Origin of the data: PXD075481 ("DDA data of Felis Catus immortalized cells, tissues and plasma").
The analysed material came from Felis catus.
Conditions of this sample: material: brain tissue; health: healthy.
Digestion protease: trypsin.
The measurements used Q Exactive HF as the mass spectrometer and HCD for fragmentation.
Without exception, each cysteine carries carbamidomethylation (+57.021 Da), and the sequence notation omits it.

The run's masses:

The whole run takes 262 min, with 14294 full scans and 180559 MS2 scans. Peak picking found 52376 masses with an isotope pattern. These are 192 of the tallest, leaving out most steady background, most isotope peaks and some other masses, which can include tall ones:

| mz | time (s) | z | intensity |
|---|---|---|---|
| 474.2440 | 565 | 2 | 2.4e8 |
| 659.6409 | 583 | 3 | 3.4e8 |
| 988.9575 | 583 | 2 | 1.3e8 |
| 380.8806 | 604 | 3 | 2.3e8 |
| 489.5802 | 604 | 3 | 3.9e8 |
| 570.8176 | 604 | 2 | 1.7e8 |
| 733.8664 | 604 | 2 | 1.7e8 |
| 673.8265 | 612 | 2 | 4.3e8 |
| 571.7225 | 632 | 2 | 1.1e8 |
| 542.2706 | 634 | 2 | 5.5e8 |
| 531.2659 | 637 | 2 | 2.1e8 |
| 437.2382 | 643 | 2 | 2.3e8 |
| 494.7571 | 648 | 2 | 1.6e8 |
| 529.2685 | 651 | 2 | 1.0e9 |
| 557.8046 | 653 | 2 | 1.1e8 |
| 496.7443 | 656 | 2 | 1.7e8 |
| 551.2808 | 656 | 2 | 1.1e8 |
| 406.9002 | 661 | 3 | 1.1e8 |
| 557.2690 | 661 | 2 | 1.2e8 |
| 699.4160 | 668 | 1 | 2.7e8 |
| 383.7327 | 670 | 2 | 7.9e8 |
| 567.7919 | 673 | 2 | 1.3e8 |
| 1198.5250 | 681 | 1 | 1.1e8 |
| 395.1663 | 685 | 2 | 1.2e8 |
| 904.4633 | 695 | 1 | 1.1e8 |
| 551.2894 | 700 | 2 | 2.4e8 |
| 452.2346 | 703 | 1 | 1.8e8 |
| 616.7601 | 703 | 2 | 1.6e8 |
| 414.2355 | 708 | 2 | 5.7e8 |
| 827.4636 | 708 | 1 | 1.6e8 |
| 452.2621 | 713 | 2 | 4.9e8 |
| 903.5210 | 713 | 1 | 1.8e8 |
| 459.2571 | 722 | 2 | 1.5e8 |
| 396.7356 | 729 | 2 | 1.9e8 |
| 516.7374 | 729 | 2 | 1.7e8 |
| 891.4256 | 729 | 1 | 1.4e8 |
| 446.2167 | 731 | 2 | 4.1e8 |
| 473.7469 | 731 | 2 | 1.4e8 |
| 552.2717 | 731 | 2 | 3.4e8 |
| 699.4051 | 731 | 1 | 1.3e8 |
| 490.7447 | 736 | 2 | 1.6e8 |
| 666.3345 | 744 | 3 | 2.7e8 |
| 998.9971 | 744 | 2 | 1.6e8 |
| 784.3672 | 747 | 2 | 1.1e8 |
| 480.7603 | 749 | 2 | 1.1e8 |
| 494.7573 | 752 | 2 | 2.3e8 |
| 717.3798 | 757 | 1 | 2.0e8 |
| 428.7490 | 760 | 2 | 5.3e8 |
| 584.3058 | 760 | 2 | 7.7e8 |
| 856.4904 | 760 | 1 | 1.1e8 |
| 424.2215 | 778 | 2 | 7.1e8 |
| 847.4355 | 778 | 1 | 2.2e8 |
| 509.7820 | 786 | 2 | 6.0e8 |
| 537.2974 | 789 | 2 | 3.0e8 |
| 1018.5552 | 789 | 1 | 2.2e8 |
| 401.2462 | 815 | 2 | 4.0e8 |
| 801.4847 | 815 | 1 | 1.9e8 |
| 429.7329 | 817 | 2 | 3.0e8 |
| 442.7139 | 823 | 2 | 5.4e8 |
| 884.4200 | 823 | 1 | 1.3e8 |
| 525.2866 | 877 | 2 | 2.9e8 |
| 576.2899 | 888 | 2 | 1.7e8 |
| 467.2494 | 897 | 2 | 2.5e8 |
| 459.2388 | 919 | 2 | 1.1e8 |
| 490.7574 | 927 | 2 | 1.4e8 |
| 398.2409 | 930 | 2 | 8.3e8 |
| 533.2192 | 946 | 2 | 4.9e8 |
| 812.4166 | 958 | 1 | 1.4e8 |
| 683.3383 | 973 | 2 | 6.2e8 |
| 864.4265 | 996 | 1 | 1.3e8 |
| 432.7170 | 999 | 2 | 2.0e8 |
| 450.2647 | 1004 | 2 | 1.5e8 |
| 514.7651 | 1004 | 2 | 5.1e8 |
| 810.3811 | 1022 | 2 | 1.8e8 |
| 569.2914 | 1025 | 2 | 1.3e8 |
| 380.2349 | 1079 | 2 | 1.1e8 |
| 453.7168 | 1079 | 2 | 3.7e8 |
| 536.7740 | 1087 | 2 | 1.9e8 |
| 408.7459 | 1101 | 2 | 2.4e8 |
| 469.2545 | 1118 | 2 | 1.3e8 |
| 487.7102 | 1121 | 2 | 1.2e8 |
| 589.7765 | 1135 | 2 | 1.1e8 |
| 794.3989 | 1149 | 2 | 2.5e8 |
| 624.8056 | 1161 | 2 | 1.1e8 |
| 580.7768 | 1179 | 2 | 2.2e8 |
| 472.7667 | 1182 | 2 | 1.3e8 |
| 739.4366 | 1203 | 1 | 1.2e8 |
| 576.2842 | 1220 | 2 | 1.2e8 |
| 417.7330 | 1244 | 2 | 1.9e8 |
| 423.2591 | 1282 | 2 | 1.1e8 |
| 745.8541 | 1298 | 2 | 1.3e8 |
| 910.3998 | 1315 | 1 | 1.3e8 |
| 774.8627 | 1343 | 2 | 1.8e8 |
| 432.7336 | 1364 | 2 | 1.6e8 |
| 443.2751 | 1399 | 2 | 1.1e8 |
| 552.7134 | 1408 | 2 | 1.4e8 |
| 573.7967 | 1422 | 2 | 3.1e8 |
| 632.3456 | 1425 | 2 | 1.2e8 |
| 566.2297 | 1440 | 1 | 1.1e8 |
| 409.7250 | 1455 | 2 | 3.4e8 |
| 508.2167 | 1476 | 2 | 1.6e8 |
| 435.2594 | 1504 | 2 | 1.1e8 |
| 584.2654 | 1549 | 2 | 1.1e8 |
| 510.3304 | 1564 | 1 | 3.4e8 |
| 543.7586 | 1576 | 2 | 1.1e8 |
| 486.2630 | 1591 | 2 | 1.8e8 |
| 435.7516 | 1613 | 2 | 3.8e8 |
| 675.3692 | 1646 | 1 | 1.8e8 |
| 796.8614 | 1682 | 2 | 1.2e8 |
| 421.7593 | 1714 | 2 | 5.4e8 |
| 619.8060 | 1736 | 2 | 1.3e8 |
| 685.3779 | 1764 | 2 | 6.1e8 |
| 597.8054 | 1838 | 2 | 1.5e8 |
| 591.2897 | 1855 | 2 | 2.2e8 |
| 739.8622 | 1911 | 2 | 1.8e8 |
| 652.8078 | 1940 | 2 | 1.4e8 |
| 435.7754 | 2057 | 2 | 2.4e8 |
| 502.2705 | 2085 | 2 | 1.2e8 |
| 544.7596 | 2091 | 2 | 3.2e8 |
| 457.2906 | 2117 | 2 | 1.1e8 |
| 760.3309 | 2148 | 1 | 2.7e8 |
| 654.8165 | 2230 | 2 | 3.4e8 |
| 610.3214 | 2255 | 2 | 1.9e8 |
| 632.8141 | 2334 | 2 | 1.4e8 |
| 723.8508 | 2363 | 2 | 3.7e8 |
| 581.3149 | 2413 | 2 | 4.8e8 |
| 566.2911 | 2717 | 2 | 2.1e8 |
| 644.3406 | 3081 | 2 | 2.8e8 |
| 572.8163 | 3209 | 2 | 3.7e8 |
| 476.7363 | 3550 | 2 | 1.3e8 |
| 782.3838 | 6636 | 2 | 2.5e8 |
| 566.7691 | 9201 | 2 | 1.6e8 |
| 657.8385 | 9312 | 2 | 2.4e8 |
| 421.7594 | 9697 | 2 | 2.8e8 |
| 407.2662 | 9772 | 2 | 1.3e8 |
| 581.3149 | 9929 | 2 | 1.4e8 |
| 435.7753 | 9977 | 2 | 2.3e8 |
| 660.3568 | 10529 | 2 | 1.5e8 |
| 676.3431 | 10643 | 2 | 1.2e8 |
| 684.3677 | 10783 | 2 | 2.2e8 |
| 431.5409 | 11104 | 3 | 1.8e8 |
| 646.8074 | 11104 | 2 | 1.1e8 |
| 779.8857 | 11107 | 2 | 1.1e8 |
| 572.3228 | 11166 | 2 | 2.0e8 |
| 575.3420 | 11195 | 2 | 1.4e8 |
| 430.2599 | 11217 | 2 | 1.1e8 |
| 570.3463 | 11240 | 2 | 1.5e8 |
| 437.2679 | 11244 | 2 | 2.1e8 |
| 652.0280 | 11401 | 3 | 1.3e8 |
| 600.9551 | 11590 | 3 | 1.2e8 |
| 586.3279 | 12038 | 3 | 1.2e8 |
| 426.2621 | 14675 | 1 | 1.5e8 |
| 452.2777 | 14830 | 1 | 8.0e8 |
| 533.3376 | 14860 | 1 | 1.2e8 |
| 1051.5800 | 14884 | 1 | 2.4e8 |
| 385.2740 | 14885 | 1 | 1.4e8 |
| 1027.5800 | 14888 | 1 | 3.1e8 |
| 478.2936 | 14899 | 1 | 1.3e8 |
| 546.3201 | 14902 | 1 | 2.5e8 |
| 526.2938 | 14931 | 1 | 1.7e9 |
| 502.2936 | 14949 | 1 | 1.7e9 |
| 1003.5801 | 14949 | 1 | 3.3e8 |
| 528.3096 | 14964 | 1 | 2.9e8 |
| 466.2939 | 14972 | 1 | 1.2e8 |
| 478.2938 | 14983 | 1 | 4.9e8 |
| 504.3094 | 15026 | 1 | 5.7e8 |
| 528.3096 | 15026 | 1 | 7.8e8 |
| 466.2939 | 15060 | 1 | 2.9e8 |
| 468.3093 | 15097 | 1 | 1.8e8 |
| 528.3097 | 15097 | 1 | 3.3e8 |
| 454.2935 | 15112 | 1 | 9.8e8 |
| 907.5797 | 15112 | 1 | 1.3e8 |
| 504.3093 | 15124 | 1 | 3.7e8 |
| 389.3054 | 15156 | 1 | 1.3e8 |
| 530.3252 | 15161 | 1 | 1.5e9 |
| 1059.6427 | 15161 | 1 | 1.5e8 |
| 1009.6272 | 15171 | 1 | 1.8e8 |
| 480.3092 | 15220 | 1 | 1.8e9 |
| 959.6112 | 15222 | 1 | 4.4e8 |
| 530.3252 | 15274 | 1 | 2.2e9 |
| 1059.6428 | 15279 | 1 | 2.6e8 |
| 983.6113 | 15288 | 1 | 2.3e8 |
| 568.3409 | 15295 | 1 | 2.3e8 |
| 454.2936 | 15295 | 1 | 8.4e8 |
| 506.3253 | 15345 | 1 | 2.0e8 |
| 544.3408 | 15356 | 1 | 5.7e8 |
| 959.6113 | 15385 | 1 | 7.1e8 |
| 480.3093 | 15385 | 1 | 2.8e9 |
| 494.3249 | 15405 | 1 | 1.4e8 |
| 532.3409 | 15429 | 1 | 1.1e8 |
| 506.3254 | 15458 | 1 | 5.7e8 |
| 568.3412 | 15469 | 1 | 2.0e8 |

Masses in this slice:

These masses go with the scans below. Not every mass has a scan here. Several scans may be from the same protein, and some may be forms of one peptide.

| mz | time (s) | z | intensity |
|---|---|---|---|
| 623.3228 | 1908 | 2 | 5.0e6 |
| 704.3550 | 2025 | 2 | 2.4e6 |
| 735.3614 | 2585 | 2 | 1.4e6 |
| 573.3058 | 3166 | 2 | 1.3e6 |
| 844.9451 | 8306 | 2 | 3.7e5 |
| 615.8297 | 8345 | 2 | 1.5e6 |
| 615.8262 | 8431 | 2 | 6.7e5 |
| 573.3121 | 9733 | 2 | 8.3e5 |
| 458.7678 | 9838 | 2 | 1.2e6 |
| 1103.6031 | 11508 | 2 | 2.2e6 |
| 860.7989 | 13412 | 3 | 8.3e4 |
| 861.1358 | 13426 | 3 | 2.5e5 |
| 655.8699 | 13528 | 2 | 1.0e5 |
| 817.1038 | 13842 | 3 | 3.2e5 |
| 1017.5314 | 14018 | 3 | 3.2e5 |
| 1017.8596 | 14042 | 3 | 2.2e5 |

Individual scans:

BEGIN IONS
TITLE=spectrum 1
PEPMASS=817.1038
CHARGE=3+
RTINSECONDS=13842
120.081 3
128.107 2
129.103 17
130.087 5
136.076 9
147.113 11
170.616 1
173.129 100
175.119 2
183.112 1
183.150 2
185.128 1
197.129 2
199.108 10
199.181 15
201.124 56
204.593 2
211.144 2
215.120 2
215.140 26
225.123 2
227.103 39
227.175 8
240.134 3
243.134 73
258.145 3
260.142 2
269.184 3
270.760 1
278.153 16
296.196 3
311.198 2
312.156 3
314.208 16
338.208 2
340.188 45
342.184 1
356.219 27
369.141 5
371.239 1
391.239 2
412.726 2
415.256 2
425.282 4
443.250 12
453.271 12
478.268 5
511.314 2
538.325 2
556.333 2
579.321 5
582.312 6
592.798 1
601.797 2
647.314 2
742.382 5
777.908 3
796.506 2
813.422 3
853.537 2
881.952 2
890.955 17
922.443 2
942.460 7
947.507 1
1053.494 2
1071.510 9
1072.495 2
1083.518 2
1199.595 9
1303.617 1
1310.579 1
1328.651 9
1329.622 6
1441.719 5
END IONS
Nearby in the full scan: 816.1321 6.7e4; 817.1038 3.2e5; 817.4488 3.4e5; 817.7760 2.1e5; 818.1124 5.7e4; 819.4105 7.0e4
Fragment matches: 147.11 (y1), 278.15 (y2), 391.24 (y3), 478.27 (y4), 579.32 (y5), 742.38 (y6), 813.42 (y7), 942.46 (y8), 1071.51 (y9), 1199.60 (y10), 1328.65 (y11), 1441.72 (y12), 777.91 (y13²⁺), 890.96 (y15²⁺), 947.51 (y16²⁺), 201.12 (b2), 314.21 (b3), 443.25 (b4), 556.33 (b5), 129.10 (y1-H2O), 130.09 (y1-NH3), 260.14 (y2-H2O), 1053.49 (y9-H2O), 881.95 (y15-H2O²⁺), 183.11 (b2-H2O), 296.20 (b3-H2O), 538.33 (b5-H2O), 173.13 (a2), 415.26 (a4), 183.15 (internal IP-CO), 199.11 (internal PE-CO), 199.18 (internal LL-CO), 211.14 (internal IP), 215.14 (internal LE-CO), 225.12 (internal LE-H2O), 227.10 (internal PE), 227.18 (internal LL), 240.13 (internal EK-H2O), 243.13 (internal LE), 258.15 (internal EK), 338.21 (internal LLE-H2O), 340.19 (internal IPE), 356.22 (internal LLE), 453.27 (internal ELIP), 582.31 (internal PELIE), 136.08 (immonium Y)
Candidate sequences:
  SLLELIPELIEKEEAYTSIMK (confidence 0.99)

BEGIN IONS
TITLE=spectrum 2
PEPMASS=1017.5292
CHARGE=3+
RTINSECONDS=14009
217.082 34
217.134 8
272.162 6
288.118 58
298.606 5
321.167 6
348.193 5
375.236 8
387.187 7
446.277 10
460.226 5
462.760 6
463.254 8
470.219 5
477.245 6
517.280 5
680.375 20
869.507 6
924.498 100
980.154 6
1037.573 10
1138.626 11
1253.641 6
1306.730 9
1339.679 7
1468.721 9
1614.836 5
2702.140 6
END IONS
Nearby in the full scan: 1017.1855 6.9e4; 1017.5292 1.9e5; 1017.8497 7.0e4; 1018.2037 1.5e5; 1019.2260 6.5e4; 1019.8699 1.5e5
Fragment matches: 375.24 (y3), 446.28 (y4), 680.38 (y6), 924.50 (y8), 1037.57 (y9), 1138.63 (y10), 1339.68 (y12), 217.08 (b2), 288.12 (b3), 387.19 (b4), 1468.72 (b14), 470.22 (b5-H2O), 272.16 (internal AVT), 348.19 (internal LSF), 463.25 (internal LSYV)
Candidate sequences:
  SEAVTGNLSYVLSFLESNTLPFSFASLR via the M+1 peak (confidence 0.75)
  SEAVTGN[Deamidated]LSYVLSFLESNTLPFSFASLR (confidence 0.10)
  SEAVTGNLSYVLSFLESN[Deamidated]TLPFSFASLR (confidence 0.05)
Either deamidation, or the instrument picked a heavier isotope.

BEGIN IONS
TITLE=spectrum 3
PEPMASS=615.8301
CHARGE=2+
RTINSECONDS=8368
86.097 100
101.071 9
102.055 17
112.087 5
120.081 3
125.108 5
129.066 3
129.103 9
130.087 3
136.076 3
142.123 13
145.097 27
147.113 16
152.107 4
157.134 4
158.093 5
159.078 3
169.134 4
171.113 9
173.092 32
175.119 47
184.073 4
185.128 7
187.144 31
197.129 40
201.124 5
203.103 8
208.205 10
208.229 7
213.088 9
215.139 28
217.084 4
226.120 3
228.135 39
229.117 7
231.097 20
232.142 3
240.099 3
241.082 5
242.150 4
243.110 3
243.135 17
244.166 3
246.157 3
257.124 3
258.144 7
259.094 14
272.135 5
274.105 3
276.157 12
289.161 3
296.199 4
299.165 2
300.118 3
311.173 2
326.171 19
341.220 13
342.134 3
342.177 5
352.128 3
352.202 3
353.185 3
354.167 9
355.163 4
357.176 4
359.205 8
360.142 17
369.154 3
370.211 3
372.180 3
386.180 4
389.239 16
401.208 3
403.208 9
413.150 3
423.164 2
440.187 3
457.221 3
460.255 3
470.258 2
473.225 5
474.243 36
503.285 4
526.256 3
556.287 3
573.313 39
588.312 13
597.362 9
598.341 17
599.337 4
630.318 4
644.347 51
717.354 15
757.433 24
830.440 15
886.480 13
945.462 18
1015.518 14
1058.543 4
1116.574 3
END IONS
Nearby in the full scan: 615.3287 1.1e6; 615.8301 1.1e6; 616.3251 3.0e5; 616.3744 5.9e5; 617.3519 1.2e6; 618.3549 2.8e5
Fragment matches: 175.12 (y1), 359.21 (y3), 460.26 (y4), 588.31 (y5), 717.35 (y6), 830.44 (y7), 945.46 (y8), 1058.54 (y9), 173.09 (b2), 401.21 (b4), 158.09 (y1-NH3), 342.18 (y3-NH3), 556.29 (y10-H2O²⁺), 145.10 (a2), 86.10 (immonium L/I), 101.07 (immonium Q), 102.06 (immonium E), 112.09 (immonium R-NH3)
Candidate sequences:
  TALDLEQTPSR (confidence 0.90)
Probable second peptide in the scan: LTEELAVANNR [z=2] - 215.14 (b2), 289.16 (y2), 403.21 (y3), 473.23 (b4), 474.24 (y4), 573.31 (y5), 644.35 (y6), 757.43 (y7), 886.48 (y8), 1015.52 (y9), 1116.57 (y10)

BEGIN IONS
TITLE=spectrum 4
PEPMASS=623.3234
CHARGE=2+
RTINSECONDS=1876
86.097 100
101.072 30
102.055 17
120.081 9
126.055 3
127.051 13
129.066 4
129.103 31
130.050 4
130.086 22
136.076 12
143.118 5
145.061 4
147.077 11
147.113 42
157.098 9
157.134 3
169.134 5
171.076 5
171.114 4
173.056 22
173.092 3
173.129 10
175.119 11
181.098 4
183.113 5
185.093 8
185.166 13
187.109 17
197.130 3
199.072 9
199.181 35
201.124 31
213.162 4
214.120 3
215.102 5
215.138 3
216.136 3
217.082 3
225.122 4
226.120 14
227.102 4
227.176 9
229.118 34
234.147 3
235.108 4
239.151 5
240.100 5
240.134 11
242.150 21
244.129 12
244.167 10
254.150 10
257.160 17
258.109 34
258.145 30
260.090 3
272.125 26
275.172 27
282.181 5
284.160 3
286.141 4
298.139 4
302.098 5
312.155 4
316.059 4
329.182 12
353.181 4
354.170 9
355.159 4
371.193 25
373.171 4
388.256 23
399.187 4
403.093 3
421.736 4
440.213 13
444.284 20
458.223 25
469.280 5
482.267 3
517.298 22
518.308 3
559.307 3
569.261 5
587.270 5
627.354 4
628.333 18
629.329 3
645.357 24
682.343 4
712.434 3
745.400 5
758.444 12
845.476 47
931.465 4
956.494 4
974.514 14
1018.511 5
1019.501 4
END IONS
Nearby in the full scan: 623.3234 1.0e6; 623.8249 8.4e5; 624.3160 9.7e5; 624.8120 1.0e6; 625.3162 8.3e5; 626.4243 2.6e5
Fragment matches: 147.11 (y1), 275.17 (y2), 388.26 (y3), 517.30 (y4), 645.36 (y5), 758.44 (y6), 845.48 (y7), 974.51 (y8), 173.06 (b2), 272.13 (b3), 129.10 (y1-H2O), 130.09 (y1-NH3), 257.16 (y2-H2O), 258.15 (y2-NH3), 627.35 (y5-H2O), 628.33 (y5-NH3), 145.06 (a2), 244.13 (a3), 329.18 (internal SIQ), 353.18 (internal IQE-H2O), 371.19 (internal IQE), 458.22 (internal ESIQ), 86.10 (immonium L/I), 101.07 (immonium Q), 102.06 (immonium E)
Candidate sequences:
  GDVESIQEIQK (confidence 0.99)

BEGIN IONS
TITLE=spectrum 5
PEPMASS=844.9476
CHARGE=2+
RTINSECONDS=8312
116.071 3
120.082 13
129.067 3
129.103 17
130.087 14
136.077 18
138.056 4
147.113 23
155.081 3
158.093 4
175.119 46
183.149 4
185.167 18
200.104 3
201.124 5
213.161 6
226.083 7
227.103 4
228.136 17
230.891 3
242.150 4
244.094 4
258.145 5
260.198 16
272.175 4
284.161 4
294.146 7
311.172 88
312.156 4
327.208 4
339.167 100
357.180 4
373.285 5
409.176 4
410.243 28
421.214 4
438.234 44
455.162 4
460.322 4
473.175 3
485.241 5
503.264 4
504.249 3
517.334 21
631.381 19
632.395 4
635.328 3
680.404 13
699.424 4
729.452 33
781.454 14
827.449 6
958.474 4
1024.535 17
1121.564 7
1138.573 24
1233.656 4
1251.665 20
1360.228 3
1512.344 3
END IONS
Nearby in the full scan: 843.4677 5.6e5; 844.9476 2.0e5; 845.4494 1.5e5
Fragment matches: 147.11 (y1), 260.20 (y2), 373.29 (y3), 460.32 (y4), 517.33 (y5), 680.40 (y6), 781.45 (y7), 1024.54 (y9), 1138.57 (y10), 1251.67 (y11), 226.08 (b2), 339.17 (b3), 438.23 (b4), 129.10 (y1-H2O), 130.09 (y1-NH3), 504.25 (y9-NH3²⁺), 1121.56 (y10-NH3), 1233.66 (y11-H2O), 421.21 (b4-NH3), 311.17 (a3), 410.24 (a4), 185.17 (internal IV-CO), 201.12 (internal SL), 213.16 (internal IV), 228.14 (internal NI), 244.09 (internal NE), 258.15 (internal GSL), 409.18 (internal TYGS), 136.08 (immonium Y)
Candidate sequences:
  [Gln->pyro-Glu]-QNIVLNNETYGSLIK (confidence 0.99)

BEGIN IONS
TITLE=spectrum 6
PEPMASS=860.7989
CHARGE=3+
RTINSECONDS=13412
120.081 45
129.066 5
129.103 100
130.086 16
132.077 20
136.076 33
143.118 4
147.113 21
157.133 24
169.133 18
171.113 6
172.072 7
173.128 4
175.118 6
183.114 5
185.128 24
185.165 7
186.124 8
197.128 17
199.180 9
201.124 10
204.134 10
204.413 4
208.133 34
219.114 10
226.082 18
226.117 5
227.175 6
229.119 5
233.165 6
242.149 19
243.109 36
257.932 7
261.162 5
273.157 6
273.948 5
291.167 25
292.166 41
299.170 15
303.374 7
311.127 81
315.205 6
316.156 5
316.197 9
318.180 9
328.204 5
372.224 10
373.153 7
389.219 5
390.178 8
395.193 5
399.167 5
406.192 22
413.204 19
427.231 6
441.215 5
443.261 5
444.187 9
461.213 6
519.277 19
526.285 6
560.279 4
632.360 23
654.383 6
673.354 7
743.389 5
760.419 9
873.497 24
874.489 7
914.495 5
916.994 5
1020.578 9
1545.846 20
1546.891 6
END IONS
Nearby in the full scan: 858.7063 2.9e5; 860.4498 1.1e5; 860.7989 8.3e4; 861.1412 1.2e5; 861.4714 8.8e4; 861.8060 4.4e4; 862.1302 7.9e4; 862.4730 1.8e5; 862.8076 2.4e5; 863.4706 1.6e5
Fragment matches: 147.11 (y1), 204.13 (y2), 291.17 (y3), 406.19 (y4), 519.28 (y5), 632.36 (y6), 760.42 (y7), 873.50 (y8), 1020.58 (y9), 1545.85 (y14), 185.13 (b2), 299.17 (b3), 427.23 (b4), 129.10 (y1-H2O), 130.09 (y1-NH3), 186.12 (y2-H2O), 273.16 (y3-H2O), 743.39 (y7-NH3), 157.13 (a2), 318.18 (internal FAV), 389.22 (internal YKP), 390.18 (internal NQF), 413.20 (internal PVTD), 461.21 (internal ANQF), 526.29 (internal PVTDL), 673.35 (internal PVTDLF), 120.08 (immonium F), 136.08 (immonium Y)
Candidate sequences:
  LANQFAVYKPVTDLFLQLLDSGK (confidence 0.99)

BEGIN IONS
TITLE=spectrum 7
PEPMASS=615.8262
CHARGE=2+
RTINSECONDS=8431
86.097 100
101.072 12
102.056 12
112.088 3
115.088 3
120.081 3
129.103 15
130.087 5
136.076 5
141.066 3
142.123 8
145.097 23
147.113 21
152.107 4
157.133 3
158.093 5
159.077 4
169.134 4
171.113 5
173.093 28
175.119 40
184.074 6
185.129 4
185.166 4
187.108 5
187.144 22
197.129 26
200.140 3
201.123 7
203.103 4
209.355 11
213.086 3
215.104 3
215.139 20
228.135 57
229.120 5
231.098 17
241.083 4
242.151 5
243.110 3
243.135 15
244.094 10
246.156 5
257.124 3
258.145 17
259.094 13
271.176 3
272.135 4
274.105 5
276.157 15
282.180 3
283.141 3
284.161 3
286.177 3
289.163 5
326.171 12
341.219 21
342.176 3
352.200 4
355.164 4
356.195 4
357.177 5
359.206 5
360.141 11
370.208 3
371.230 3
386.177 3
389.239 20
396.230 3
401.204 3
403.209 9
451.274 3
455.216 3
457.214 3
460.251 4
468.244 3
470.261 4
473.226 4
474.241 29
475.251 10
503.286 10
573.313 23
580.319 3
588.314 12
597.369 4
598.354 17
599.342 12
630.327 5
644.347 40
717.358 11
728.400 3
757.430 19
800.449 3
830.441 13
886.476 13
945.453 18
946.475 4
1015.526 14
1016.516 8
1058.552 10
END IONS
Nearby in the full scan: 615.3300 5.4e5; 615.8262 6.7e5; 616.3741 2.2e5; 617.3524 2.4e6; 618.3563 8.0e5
The same precursor as scan 3. Recurring here: that scan's y1, y3, y4, y5, y6, y7, y8 and y9.
Fragment matches: 175.12 (y1), 359.21 (y3), 460.25 (y4), 588.31 (y5), 717.36 (y6), 830.44 (y7), 945.45 (y8), 1058.55 (y9), 173.09 (b2), 286.18 (b3), 401.20 (b4), 158.09 (y1-NH3), 342.18 (y3-NH3), 145.10 (a2), 86.10 (immonium L/I), 101.07 (immonium Q), 102.06 (immonium E), 112.09 (immonium R-NH3)
Candidate sequences:
  TALDLEQTPSR (confidence 0.98)
Probable second peptide in the scan: LTEELAVANNR [z=2] - 215.14 (b2), 289.16 (y2), 403.21 (y3), 473.23 (b4), 474.24 (y4), 573.31 (y5), 644.35 (y6), 757.43 (y7), 886.48 (y8), 1015.53 (y9)

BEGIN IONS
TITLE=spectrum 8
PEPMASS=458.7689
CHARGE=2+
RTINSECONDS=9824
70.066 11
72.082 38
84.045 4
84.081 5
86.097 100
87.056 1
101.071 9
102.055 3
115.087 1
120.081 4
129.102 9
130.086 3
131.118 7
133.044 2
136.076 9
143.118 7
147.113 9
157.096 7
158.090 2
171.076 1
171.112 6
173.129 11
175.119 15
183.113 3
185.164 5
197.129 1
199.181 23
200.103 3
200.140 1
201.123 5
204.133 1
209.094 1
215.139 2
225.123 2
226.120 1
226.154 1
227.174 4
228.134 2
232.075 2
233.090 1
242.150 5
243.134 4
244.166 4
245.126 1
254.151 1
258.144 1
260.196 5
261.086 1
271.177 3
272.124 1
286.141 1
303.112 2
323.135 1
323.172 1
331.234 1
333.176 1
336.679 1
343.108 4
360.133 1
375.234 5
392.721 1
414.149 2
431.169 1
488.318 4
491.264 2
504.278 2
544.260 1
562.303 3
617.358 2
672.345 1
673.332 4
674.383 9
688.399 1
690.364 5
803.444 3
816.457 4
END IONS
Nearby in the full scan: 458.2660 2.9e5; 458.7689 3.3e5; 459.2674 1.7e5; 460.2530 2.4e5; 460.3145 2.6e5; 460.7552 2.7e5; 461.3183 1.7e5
Fragment matches: 147.11 (y1), 260.20 (y2), 331.23 (y3), 491.26 (y4), 562.30 (y5), 690.36 (y6), 803.44 (y7), 227.17 (b2), 129.10 (y1-H2O), 130.09 (y1-NH3), 673.33 (y6-NH3), 199.18 (a2), 303.11 (internal ACA), 360.13 (internal QAC), 431.17 (internal QACA), 84.05 (immonium Q-NH3), 84.08 (immonium K-NH3), 86.10 (immonium L/I), 101.07 (immonium Q), 133.04 (immonium C(cam))
Candidate sequences:
  LIQACALK (confidence 0.99)

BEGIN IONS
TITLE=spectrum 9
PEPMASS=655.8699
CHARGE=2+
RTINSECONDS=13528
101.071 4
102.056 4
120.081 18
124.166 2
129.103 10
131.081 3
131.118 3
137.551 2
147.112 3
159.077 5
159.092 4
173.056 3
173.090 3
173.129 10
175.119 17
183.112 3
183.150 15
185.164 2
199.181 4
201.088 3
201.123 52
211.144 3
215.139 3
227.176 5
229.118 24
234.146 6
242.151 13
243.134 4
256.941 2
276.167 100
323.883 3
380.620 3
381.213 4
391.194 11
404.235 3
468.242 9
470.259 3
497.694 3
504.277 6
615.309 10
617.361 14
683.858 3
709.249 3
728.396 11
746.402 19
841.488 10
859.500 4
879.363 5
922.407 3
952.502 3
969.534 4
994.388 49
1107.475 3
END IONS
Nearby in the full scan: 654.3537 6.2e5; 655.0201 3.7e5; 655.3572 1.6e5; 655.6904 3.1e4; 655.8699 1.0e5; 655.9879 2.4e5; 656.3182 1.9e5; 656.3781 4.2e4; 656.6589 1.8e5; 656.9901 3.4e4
Fragment matches: 147.11 (y1), 234.15 (y2), 381.21 (y3), 468.24 (y4), 615.31 (y5), 728.40 (y6), 841.49 (y7), 969.53 (y8), 229.12 (b2), 470.26 (b4), 129.10 (y1-H2O), 952.50 (y8-NH3), 201.12 (a2), 101.07 (immonium Q), 120.08 (immonium F)
Candidate sequences:
  DLLQIIFSFSK (confidence 0.99)

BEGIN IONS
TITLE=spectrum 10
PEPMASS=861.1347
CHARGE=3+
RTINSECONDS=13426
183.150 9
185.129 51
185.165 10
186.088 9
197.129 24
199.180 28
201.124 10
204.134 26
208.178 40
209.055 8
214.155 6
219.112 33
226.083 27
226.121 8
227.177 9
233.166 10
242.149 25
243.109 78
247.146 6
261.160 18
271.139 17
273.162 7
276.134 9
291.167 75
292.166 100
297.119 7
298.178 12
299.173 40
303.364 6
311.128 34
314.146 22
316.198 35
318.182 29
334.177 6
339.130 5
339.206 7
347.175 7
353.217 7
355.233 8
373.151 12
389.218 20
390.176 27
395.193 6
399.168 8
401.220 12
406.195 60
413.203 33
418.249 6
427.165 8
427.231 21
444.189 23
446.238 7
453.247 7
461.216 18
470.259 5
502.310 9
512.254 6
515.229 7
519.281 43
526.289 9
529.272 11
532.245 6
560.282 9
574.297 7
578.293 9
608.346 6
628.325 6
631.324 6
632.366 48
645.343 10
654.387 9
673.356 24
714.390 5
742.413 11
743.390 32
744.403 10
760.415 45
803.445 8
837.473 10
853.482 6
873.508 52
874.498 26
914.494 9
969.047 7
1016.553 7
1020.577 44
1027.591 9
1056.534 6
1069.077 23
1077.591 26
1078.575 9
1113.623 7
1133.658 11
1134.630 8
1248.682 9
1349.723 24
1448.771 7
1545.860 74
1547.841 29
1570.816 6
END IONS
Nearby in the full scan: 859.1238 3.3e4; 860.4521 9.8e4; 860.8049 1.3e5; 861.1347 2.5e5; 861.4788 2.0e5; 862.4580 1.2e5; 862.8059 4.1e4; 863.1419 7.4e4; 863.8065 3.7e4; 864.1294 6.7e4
Fragment matches: 204.13 (y2), 291.17 (y3), 406.20 (y4), 519.28 (y5), 632.37 (y6), 760.42 (y7), 873.51 (y8), 1020.58 (y9), 1133.66 (y10), 1248.68 (y11), 1349.72 (y12), 1448.77 (y13), 1545.86 (y14), 837.47 (y15²⁺), 1077.59 (y19²⁺), 185.13 (b2), 299.17 (b3), 427.23 (b4), 574.30 (b5), 645.34 (b6), 744.40 (b7), 742.41 (y7-H2O), 743.39 (y7-NH3), 1069.08 (y19-NH3²⁺), 186.09 (internal AN), 197.13 (internal PV), 199.18 (internal LL-CO), 201.12 (internal VT), 214.16 (internal LQ-CO), 219.11 (internal FA), 227.18 (internal LL), 233.17 (internal LF-CO), 242.15 (internal LQ), 243.11 (internal NQ), 261.16 (internal LF), 276.13 (internal QF), 292.17 (internal YK), 298.18 (internal PVT), 314.15 (internal ANQ), 318.18 (internal FAV), 334.18 (internal AVY), 355.23 (internal LQL), 389.22 (internal YKP), 390.18 (internal NQF), 413.20 (internal PVTD), 446.24 (internal QFAV), 461.22 (internal ANQF), 470.26 (internal QLLD), 526.29 (internal PVTDL), 673.36 (internal PVTDLF)
Candidate sequences:
  LANQFAVYKPVTDLFLQLLDSGK via the M+1 peak (confidence 0.99)

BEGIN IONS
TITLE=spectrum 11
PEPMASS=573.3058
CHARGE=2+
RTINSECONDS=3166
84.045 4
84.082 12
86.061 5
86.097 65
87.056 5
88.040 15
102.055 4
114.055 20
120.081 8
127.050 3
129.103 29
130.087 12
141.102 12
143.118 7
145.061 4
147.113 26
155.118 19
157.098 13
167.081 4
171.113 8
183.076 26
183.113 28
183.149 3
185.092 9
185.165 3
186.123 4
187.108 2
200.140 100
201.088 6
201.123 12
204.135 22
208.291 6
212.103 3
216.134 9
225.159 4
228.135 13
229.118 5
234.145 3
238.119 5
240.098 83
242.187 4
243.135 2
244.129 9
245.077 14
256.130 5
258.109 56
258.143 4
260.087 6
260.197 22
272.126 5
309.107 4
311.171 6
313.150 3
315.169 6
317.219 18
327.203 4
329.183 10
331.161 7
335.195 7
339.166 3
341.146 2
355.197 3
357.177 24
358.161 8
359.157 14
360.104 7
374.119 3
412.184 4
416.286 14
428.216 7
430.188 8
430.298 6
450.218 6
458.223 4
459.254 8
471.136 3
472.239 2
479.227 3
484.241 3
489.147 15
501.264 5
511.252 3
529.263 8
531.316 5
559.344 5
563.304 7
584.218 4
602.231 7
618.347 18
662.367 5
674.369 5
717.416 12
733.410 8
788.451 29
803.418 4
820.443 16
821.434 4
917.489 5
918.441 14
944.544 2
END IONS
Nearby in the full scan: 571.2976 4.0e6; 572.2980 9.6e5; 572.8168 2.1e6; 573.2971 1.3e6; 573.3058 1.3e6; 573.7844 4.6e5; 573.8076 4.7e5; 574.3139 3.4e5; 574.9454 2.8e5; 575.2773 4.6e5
Fragment matches: 147.11 (y1), 234.15 (y2), 335.20 (y3), 450.22 (y4), 563.30 (y5), 662.37 (y6), 733.41 (y7), 820.44 (y8), 917.49 (y9), 459.25 (y9²⁺), 229.12 (b2), 484.24 (b5), 129.10 (y1-H2O), 130.09 (y1-NH3), 216.13 (y2-H2O), 803.42 (y8-NH3), 201.12 (a2), 84.08 (immonium K-NH3), 86.10 (immonium L/I), 88.04 (immonium D)
Candidate sequences:
  LDPSAVLDTSK (confidence 0.99)

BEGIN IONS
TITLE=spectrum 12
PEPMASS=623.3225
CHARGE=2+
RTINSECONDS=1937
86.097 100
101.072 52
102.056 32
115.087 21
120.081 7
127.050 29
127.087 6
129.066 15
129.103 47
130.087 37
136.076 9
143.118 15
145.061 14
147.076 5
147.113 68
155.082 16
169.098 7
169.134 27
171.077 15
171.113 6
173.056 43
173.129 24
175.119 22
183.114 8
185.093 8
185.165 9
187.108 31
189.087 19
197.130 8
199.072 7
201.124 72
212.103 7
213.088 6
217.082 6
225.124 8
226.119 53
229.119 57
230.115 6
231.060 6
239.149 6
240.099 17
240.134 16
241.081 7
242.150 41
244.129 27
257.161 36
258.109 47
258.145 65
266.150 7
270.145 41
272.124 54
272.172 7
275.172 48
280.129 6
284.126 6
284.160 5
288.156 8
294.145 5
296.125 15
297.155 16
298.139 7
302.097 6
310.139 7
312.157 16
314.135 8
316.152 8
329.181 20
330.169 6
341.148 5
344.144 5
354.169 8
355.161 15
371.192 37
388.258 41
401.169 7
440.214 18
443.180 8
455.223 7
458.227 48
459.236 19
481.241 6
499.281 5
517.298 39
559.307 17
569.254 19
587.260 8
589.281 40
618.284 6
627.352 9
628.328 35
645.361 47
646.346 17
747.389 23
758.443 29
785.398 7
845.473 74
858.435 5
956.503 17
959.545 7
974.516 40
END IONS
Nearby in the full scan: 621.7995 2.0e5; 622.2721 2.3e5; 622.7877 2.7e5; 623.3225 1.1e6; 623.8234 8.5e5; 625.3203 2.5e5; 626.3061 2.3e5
Same precursor as scan 4. Shared peaks include that scan's y1, y2, y3, y4, y5, y6, y7 and y8.
Fragment matches: 147.11 (y1), 275.17 (y2), 388.26 (y3), 517.30 (y4), 645.36 (y5), 758.44 (y6), 845.47 (y7), 974.52 (y8), 173.06 (b2), 272.12 (b3), 401.17 (b4), 129.10 (y1-H2O), 130.09 (y1-NH3), 257.16 (y2-H2O), 258.15 (y2-NH3), 627.35 (y5-H2O), 628.33 (y5-NH3), 956.50 (y8-H2O), 145.06 (a2), 244.13 (a3), 298.14 (internal VES-H2O), 312.16 (internal ESI-H2O), 316.15 (internal VES), 329.18 (internal SIQ), 330.17 (internal ESI), 344.14 (internal DVE), 371.19 (internal IQE), 458.23 (internal ESIQ), 86.10 (immonium L/I), 101.07 (immonium Q), 102.06 (immonium E)
Candidate sequences:
  GDVESIQEIQK (confidence 0.99)

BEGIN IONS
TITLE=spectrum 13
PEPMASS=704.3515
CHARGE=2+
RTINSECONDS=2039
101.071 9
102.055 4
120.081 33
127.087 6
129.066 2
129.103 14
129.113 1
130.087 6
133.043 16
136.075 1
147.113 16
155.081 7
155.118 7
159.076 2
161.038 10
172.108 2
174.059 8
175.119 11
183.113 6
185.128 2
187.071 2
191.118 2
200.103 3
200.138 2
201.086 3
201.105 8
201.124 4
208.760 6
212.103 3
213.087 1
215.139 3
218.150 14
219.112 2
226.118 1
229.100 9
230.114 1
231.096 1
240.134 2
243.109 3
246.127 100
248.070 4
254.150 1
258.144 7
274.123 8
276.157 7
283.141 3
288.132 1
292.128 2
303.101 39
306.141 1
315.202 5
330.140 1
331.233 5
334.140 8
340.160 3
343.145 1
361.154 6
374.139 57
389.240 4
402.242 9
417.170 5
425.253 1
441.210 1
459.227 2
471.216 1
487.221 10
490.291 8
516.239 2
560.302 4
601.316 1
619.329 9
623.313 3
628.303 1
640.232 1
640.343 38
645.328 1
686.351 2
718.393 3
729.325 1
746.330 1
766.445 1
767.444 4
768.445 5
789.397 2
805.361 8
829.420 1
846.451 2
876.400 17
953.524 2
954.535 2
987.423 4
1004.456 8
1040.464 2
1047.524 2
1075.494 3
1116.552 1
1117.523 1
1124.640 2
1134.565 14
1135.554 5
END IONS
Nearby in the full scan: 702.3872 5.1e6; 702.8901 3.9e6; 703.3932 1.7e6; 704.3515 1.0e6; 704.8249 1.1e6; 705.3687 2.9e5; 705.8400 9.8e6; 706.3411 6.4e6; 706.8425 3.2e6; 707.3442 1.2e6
Fragment matches: 147.11 (y1), 276.16 (y2), 389.24 (y3), 490.29 (y4), 619.33 (y5), 718.39 (y6), 846.45 (y7), 1047.52 (y9), 1134.57 (y10), 274.12 (b2), 361.15 (b3), 129.10 (y1-H2O), 130.09 (y1-NH3), 258.14 (y2-H2O), 601.32 (y5-H2O), 829.42 (y7-NH3), 1116.55 (y10-H2O), 1117.52 (y10-NH3), 343.15 (b3-H2O), 133.04 (a1), 246.13 (a2), 330.14 (internal SNQ), 417.17 (internal SSNQ), 101.07 (immonium Q), 102.06 (immonium E)
Candidate sequences:
  CISSNQVETLEK (confidence 0.99)

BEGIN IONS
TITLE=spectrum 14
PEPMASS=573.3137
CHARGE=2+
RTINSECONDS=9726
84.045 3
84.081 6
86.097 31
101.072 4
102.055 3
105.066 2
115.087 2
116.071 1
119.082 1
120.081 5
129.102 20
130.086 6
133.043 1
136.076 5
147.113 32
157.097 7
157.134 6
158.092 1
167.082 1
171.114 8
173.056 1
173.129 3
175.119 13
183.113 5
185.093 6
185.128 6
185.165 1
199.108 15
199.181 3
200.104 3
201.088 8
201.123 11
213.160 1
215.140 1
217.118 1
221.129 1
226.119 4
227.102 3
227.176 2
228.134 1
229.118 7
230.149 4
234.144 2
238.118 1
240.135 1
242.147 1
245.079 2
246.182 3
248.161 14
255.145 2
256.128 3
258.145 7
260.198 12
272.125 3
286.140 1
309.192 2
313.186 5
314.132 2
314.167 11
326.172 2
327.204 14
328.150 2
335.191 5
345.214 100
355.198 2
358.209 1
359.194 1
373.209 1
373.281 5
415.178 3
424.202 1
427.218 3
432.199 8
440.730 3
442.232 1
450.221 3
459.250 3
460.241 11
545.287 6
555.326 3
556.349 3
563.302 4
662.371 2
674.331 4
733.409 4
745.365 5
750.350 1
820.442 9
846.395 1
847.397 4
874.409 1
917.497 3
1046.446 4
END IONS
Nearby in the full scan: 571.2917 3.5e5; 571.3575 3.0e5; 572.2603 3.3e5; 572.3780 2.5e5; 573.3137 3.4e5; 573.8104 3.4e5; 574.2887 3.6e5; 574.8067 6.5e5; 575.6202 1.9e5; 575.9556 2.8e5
The same precursor as scan 11, but 109 min later. The peaks in common include that scan's y3, y4, y5, y6, y7, y8, y9 and y9²⁺.
Fragment matches: 147.11 (y1), 234.14 (y2), 335.19 (y3), 450.22 (y4), 563.30 (y5), 662.37 (y6), 733.41 (y7), 820.44 (y8), 917.50 (y9), 459.25 (y9²⁺), 229.12 (b2), 326.17 (b3), 129.10 (y1-H2O), 130.09 (y1-NH3), 217.12 (y2-NH3), 545.29 (y5-H2O), 201.12 (a2), 238.12 (internal PSA-H2O), 240.14 (internal SAV-H2O), 256.13 (internal PSA), 258.15 (internal SAV), 355.20 (internal PSAV), 84.08 (immonium K-NH3), 86.10 (immonium L/I)
Candidate sequences:
  LDPSAVLDTSK (confidence 0.99)

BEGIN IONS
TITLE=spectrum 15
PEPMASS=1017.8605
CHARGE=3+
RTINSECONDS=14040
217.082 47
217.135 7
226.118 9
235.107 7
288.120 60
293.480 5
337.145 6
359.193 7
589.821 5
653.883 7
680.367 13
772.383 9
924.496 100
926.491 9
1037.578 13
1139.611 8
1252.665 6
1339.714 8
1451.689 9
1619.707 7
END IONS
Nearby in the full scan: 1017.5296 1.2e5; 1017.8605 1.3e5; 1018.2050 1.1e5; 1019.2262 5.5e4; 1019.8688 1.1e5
Fragment matches: 680.37 (y6), 924.50 (y8), 1037.58 (y9), 1252.67 (y11), 1339.71 (y12), 1139.61 (y20²⁺), 217.08 (b2), 288.12 (b3), 772.38 (b8), 1451.69 (b14-NH3), 235.11 (internal SF)
Candidate sequences:
  SEAVTGNLSYVLSFLESNTLPFSFASLR via the M+2 peak (confidence 0.85)
  another sequence or form (confidence 0.15)

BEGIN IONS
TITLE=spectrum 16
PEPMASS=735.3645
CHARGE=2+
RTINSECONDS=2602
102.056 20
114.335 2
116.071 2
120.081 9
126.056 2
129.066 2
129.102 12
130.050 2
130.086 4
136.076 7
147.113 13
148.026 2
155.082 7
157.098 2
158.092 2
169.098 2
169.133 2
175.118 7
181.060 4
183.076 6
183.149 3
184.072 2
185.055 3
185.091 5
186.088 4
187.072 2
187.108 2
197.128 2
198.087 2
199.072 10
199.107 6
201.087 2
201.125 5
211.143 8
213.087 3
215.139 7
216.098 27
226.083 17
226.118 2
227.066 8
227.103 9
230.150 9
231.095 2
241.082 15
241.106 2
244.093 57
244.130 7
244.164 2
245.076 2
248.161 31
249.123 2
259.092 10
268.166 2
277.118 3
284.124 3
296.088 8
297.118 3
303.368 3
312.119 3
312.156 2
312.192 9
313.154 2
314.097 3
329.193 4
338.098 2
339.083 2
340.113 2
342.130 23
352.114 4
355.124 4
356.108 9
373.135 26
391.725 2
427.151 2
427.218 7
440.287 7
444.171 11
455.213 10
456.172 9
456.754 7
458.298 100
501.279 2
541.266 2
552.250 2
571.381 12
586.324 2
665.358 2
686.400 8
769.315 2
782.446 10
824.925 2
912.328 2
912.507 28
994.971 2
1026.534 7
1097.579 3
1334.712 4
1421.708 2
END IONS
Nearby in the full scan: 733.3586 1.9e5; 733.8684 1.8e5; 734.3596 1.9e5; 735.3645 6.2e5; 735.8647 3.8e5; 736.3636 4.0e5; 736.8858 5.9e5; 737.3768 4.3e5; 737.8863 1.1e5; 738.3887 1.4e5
Fragment matches: 147.11 (y1), 248.16 (y2), 458.30 (y4), 571.38 (y5), 686.40 (y6), 912.51 (y8), 456.75 (y8²⁺), 1026.53 (y9), 1097.58 (y10), 244.09 (b2), 373.14 (b3), 444.17 (b4), 129.10 (y1-H2O), 130.09 (y1-NH3), 230.15 (y2-H2O), 440.29 (y4-H2O), 226.08 (b2-H2O), 227.07 (b2-NH3), 355.12 (b3-H2O), 356.11 (b3-NH3), 427.15 (b4-NH3), 216.10 (a2), 158.09 (internal AN-CO), 183.08 (internal EA-H2O), 183.15 (internal IP-CO), 186.09 (internal AN), 197.13 (internal LT-H2O), 199.11 (internal PE-CO), 201.09 (internal EA), 211.14 (internal IP), 215.14 (internal LT), 227.10 (internal PE), 231.10 (internal EE-CO), 241.08 (internal EE-H2O), 245.08 (internal ED), 259.09 (internal EE), 312.19 (internal PLT), 342.13 (internal PED), 455.21 (internal PEDI), 456.17 (internal NPED), 102.06 (immonium E)
Candidate sequences:
  NEEANPEDIPLTK (confidence 0.99)

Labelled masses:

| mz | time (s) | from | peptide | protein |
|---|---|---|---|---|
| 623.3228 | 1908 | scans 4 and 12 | GDVESIQEIQK | LRPPRC |
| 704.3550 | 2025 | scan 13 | CISSNQVETLEK | LRPPRC |
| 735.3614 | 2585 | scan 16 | NEEANPEDIPLTK | PCDH7 |
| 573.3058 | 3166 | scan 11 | LDPSAVLDTSK | LRPPRC |
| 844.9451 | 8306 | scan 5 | [Gln->pyro-Glu]-QNIVLNNETYGSLIK | LRPPRC |
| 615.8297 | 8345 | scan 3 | TALDLEQTPSR | LRPPRC |
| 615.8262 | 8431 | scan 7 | TALDLEQTPSR | LRPPRC |
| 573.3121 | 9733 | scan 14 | LDPSAVLDTSK | LRPPRC |
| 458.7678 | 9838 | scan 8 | LIQACALK | LRPPRC |
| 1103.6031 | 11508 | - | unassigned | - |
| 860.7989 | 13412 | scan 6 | LANQFAVYKPVTDLFLQLLDSGK | LRPPRC |
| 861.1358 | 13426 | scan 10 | LANQFAVYKPVTDLFLQLLDSGK via the M+1 peak | LRPPRC |
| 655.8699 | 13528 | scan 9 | DLLQIIFSFSK | LRPPRC |
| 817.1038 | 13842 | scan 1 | SLLELIPELIEKEEAYTSIMK | LRPPRC |
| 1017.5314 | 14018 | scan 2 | SEAVTGNLSYVLSFLESNTLPFSFASLR via the M+1 peak (uncertain) | LRPPRC |
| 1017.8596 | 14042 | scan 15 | SEAVTGNLSYVLSFLESNTLPFSFASLR via the M+2 peak | LRPPRC |

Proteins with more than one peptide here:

- Scans 1, 2, 3, 4, 5, 6, 7, 8, 9, 10, 11, 12, 13, 14 and 15: 10 peptides of PROP1-like PPR domain-containing protein (LRPPRC, A0ABI7XWH8). These scans cover residues 304-314, 514-541, 725-735, 915-926, 1046-1060, 1114-1124, 1130-1148, 1229-1251 and 1291-1311 of its 1379 residues.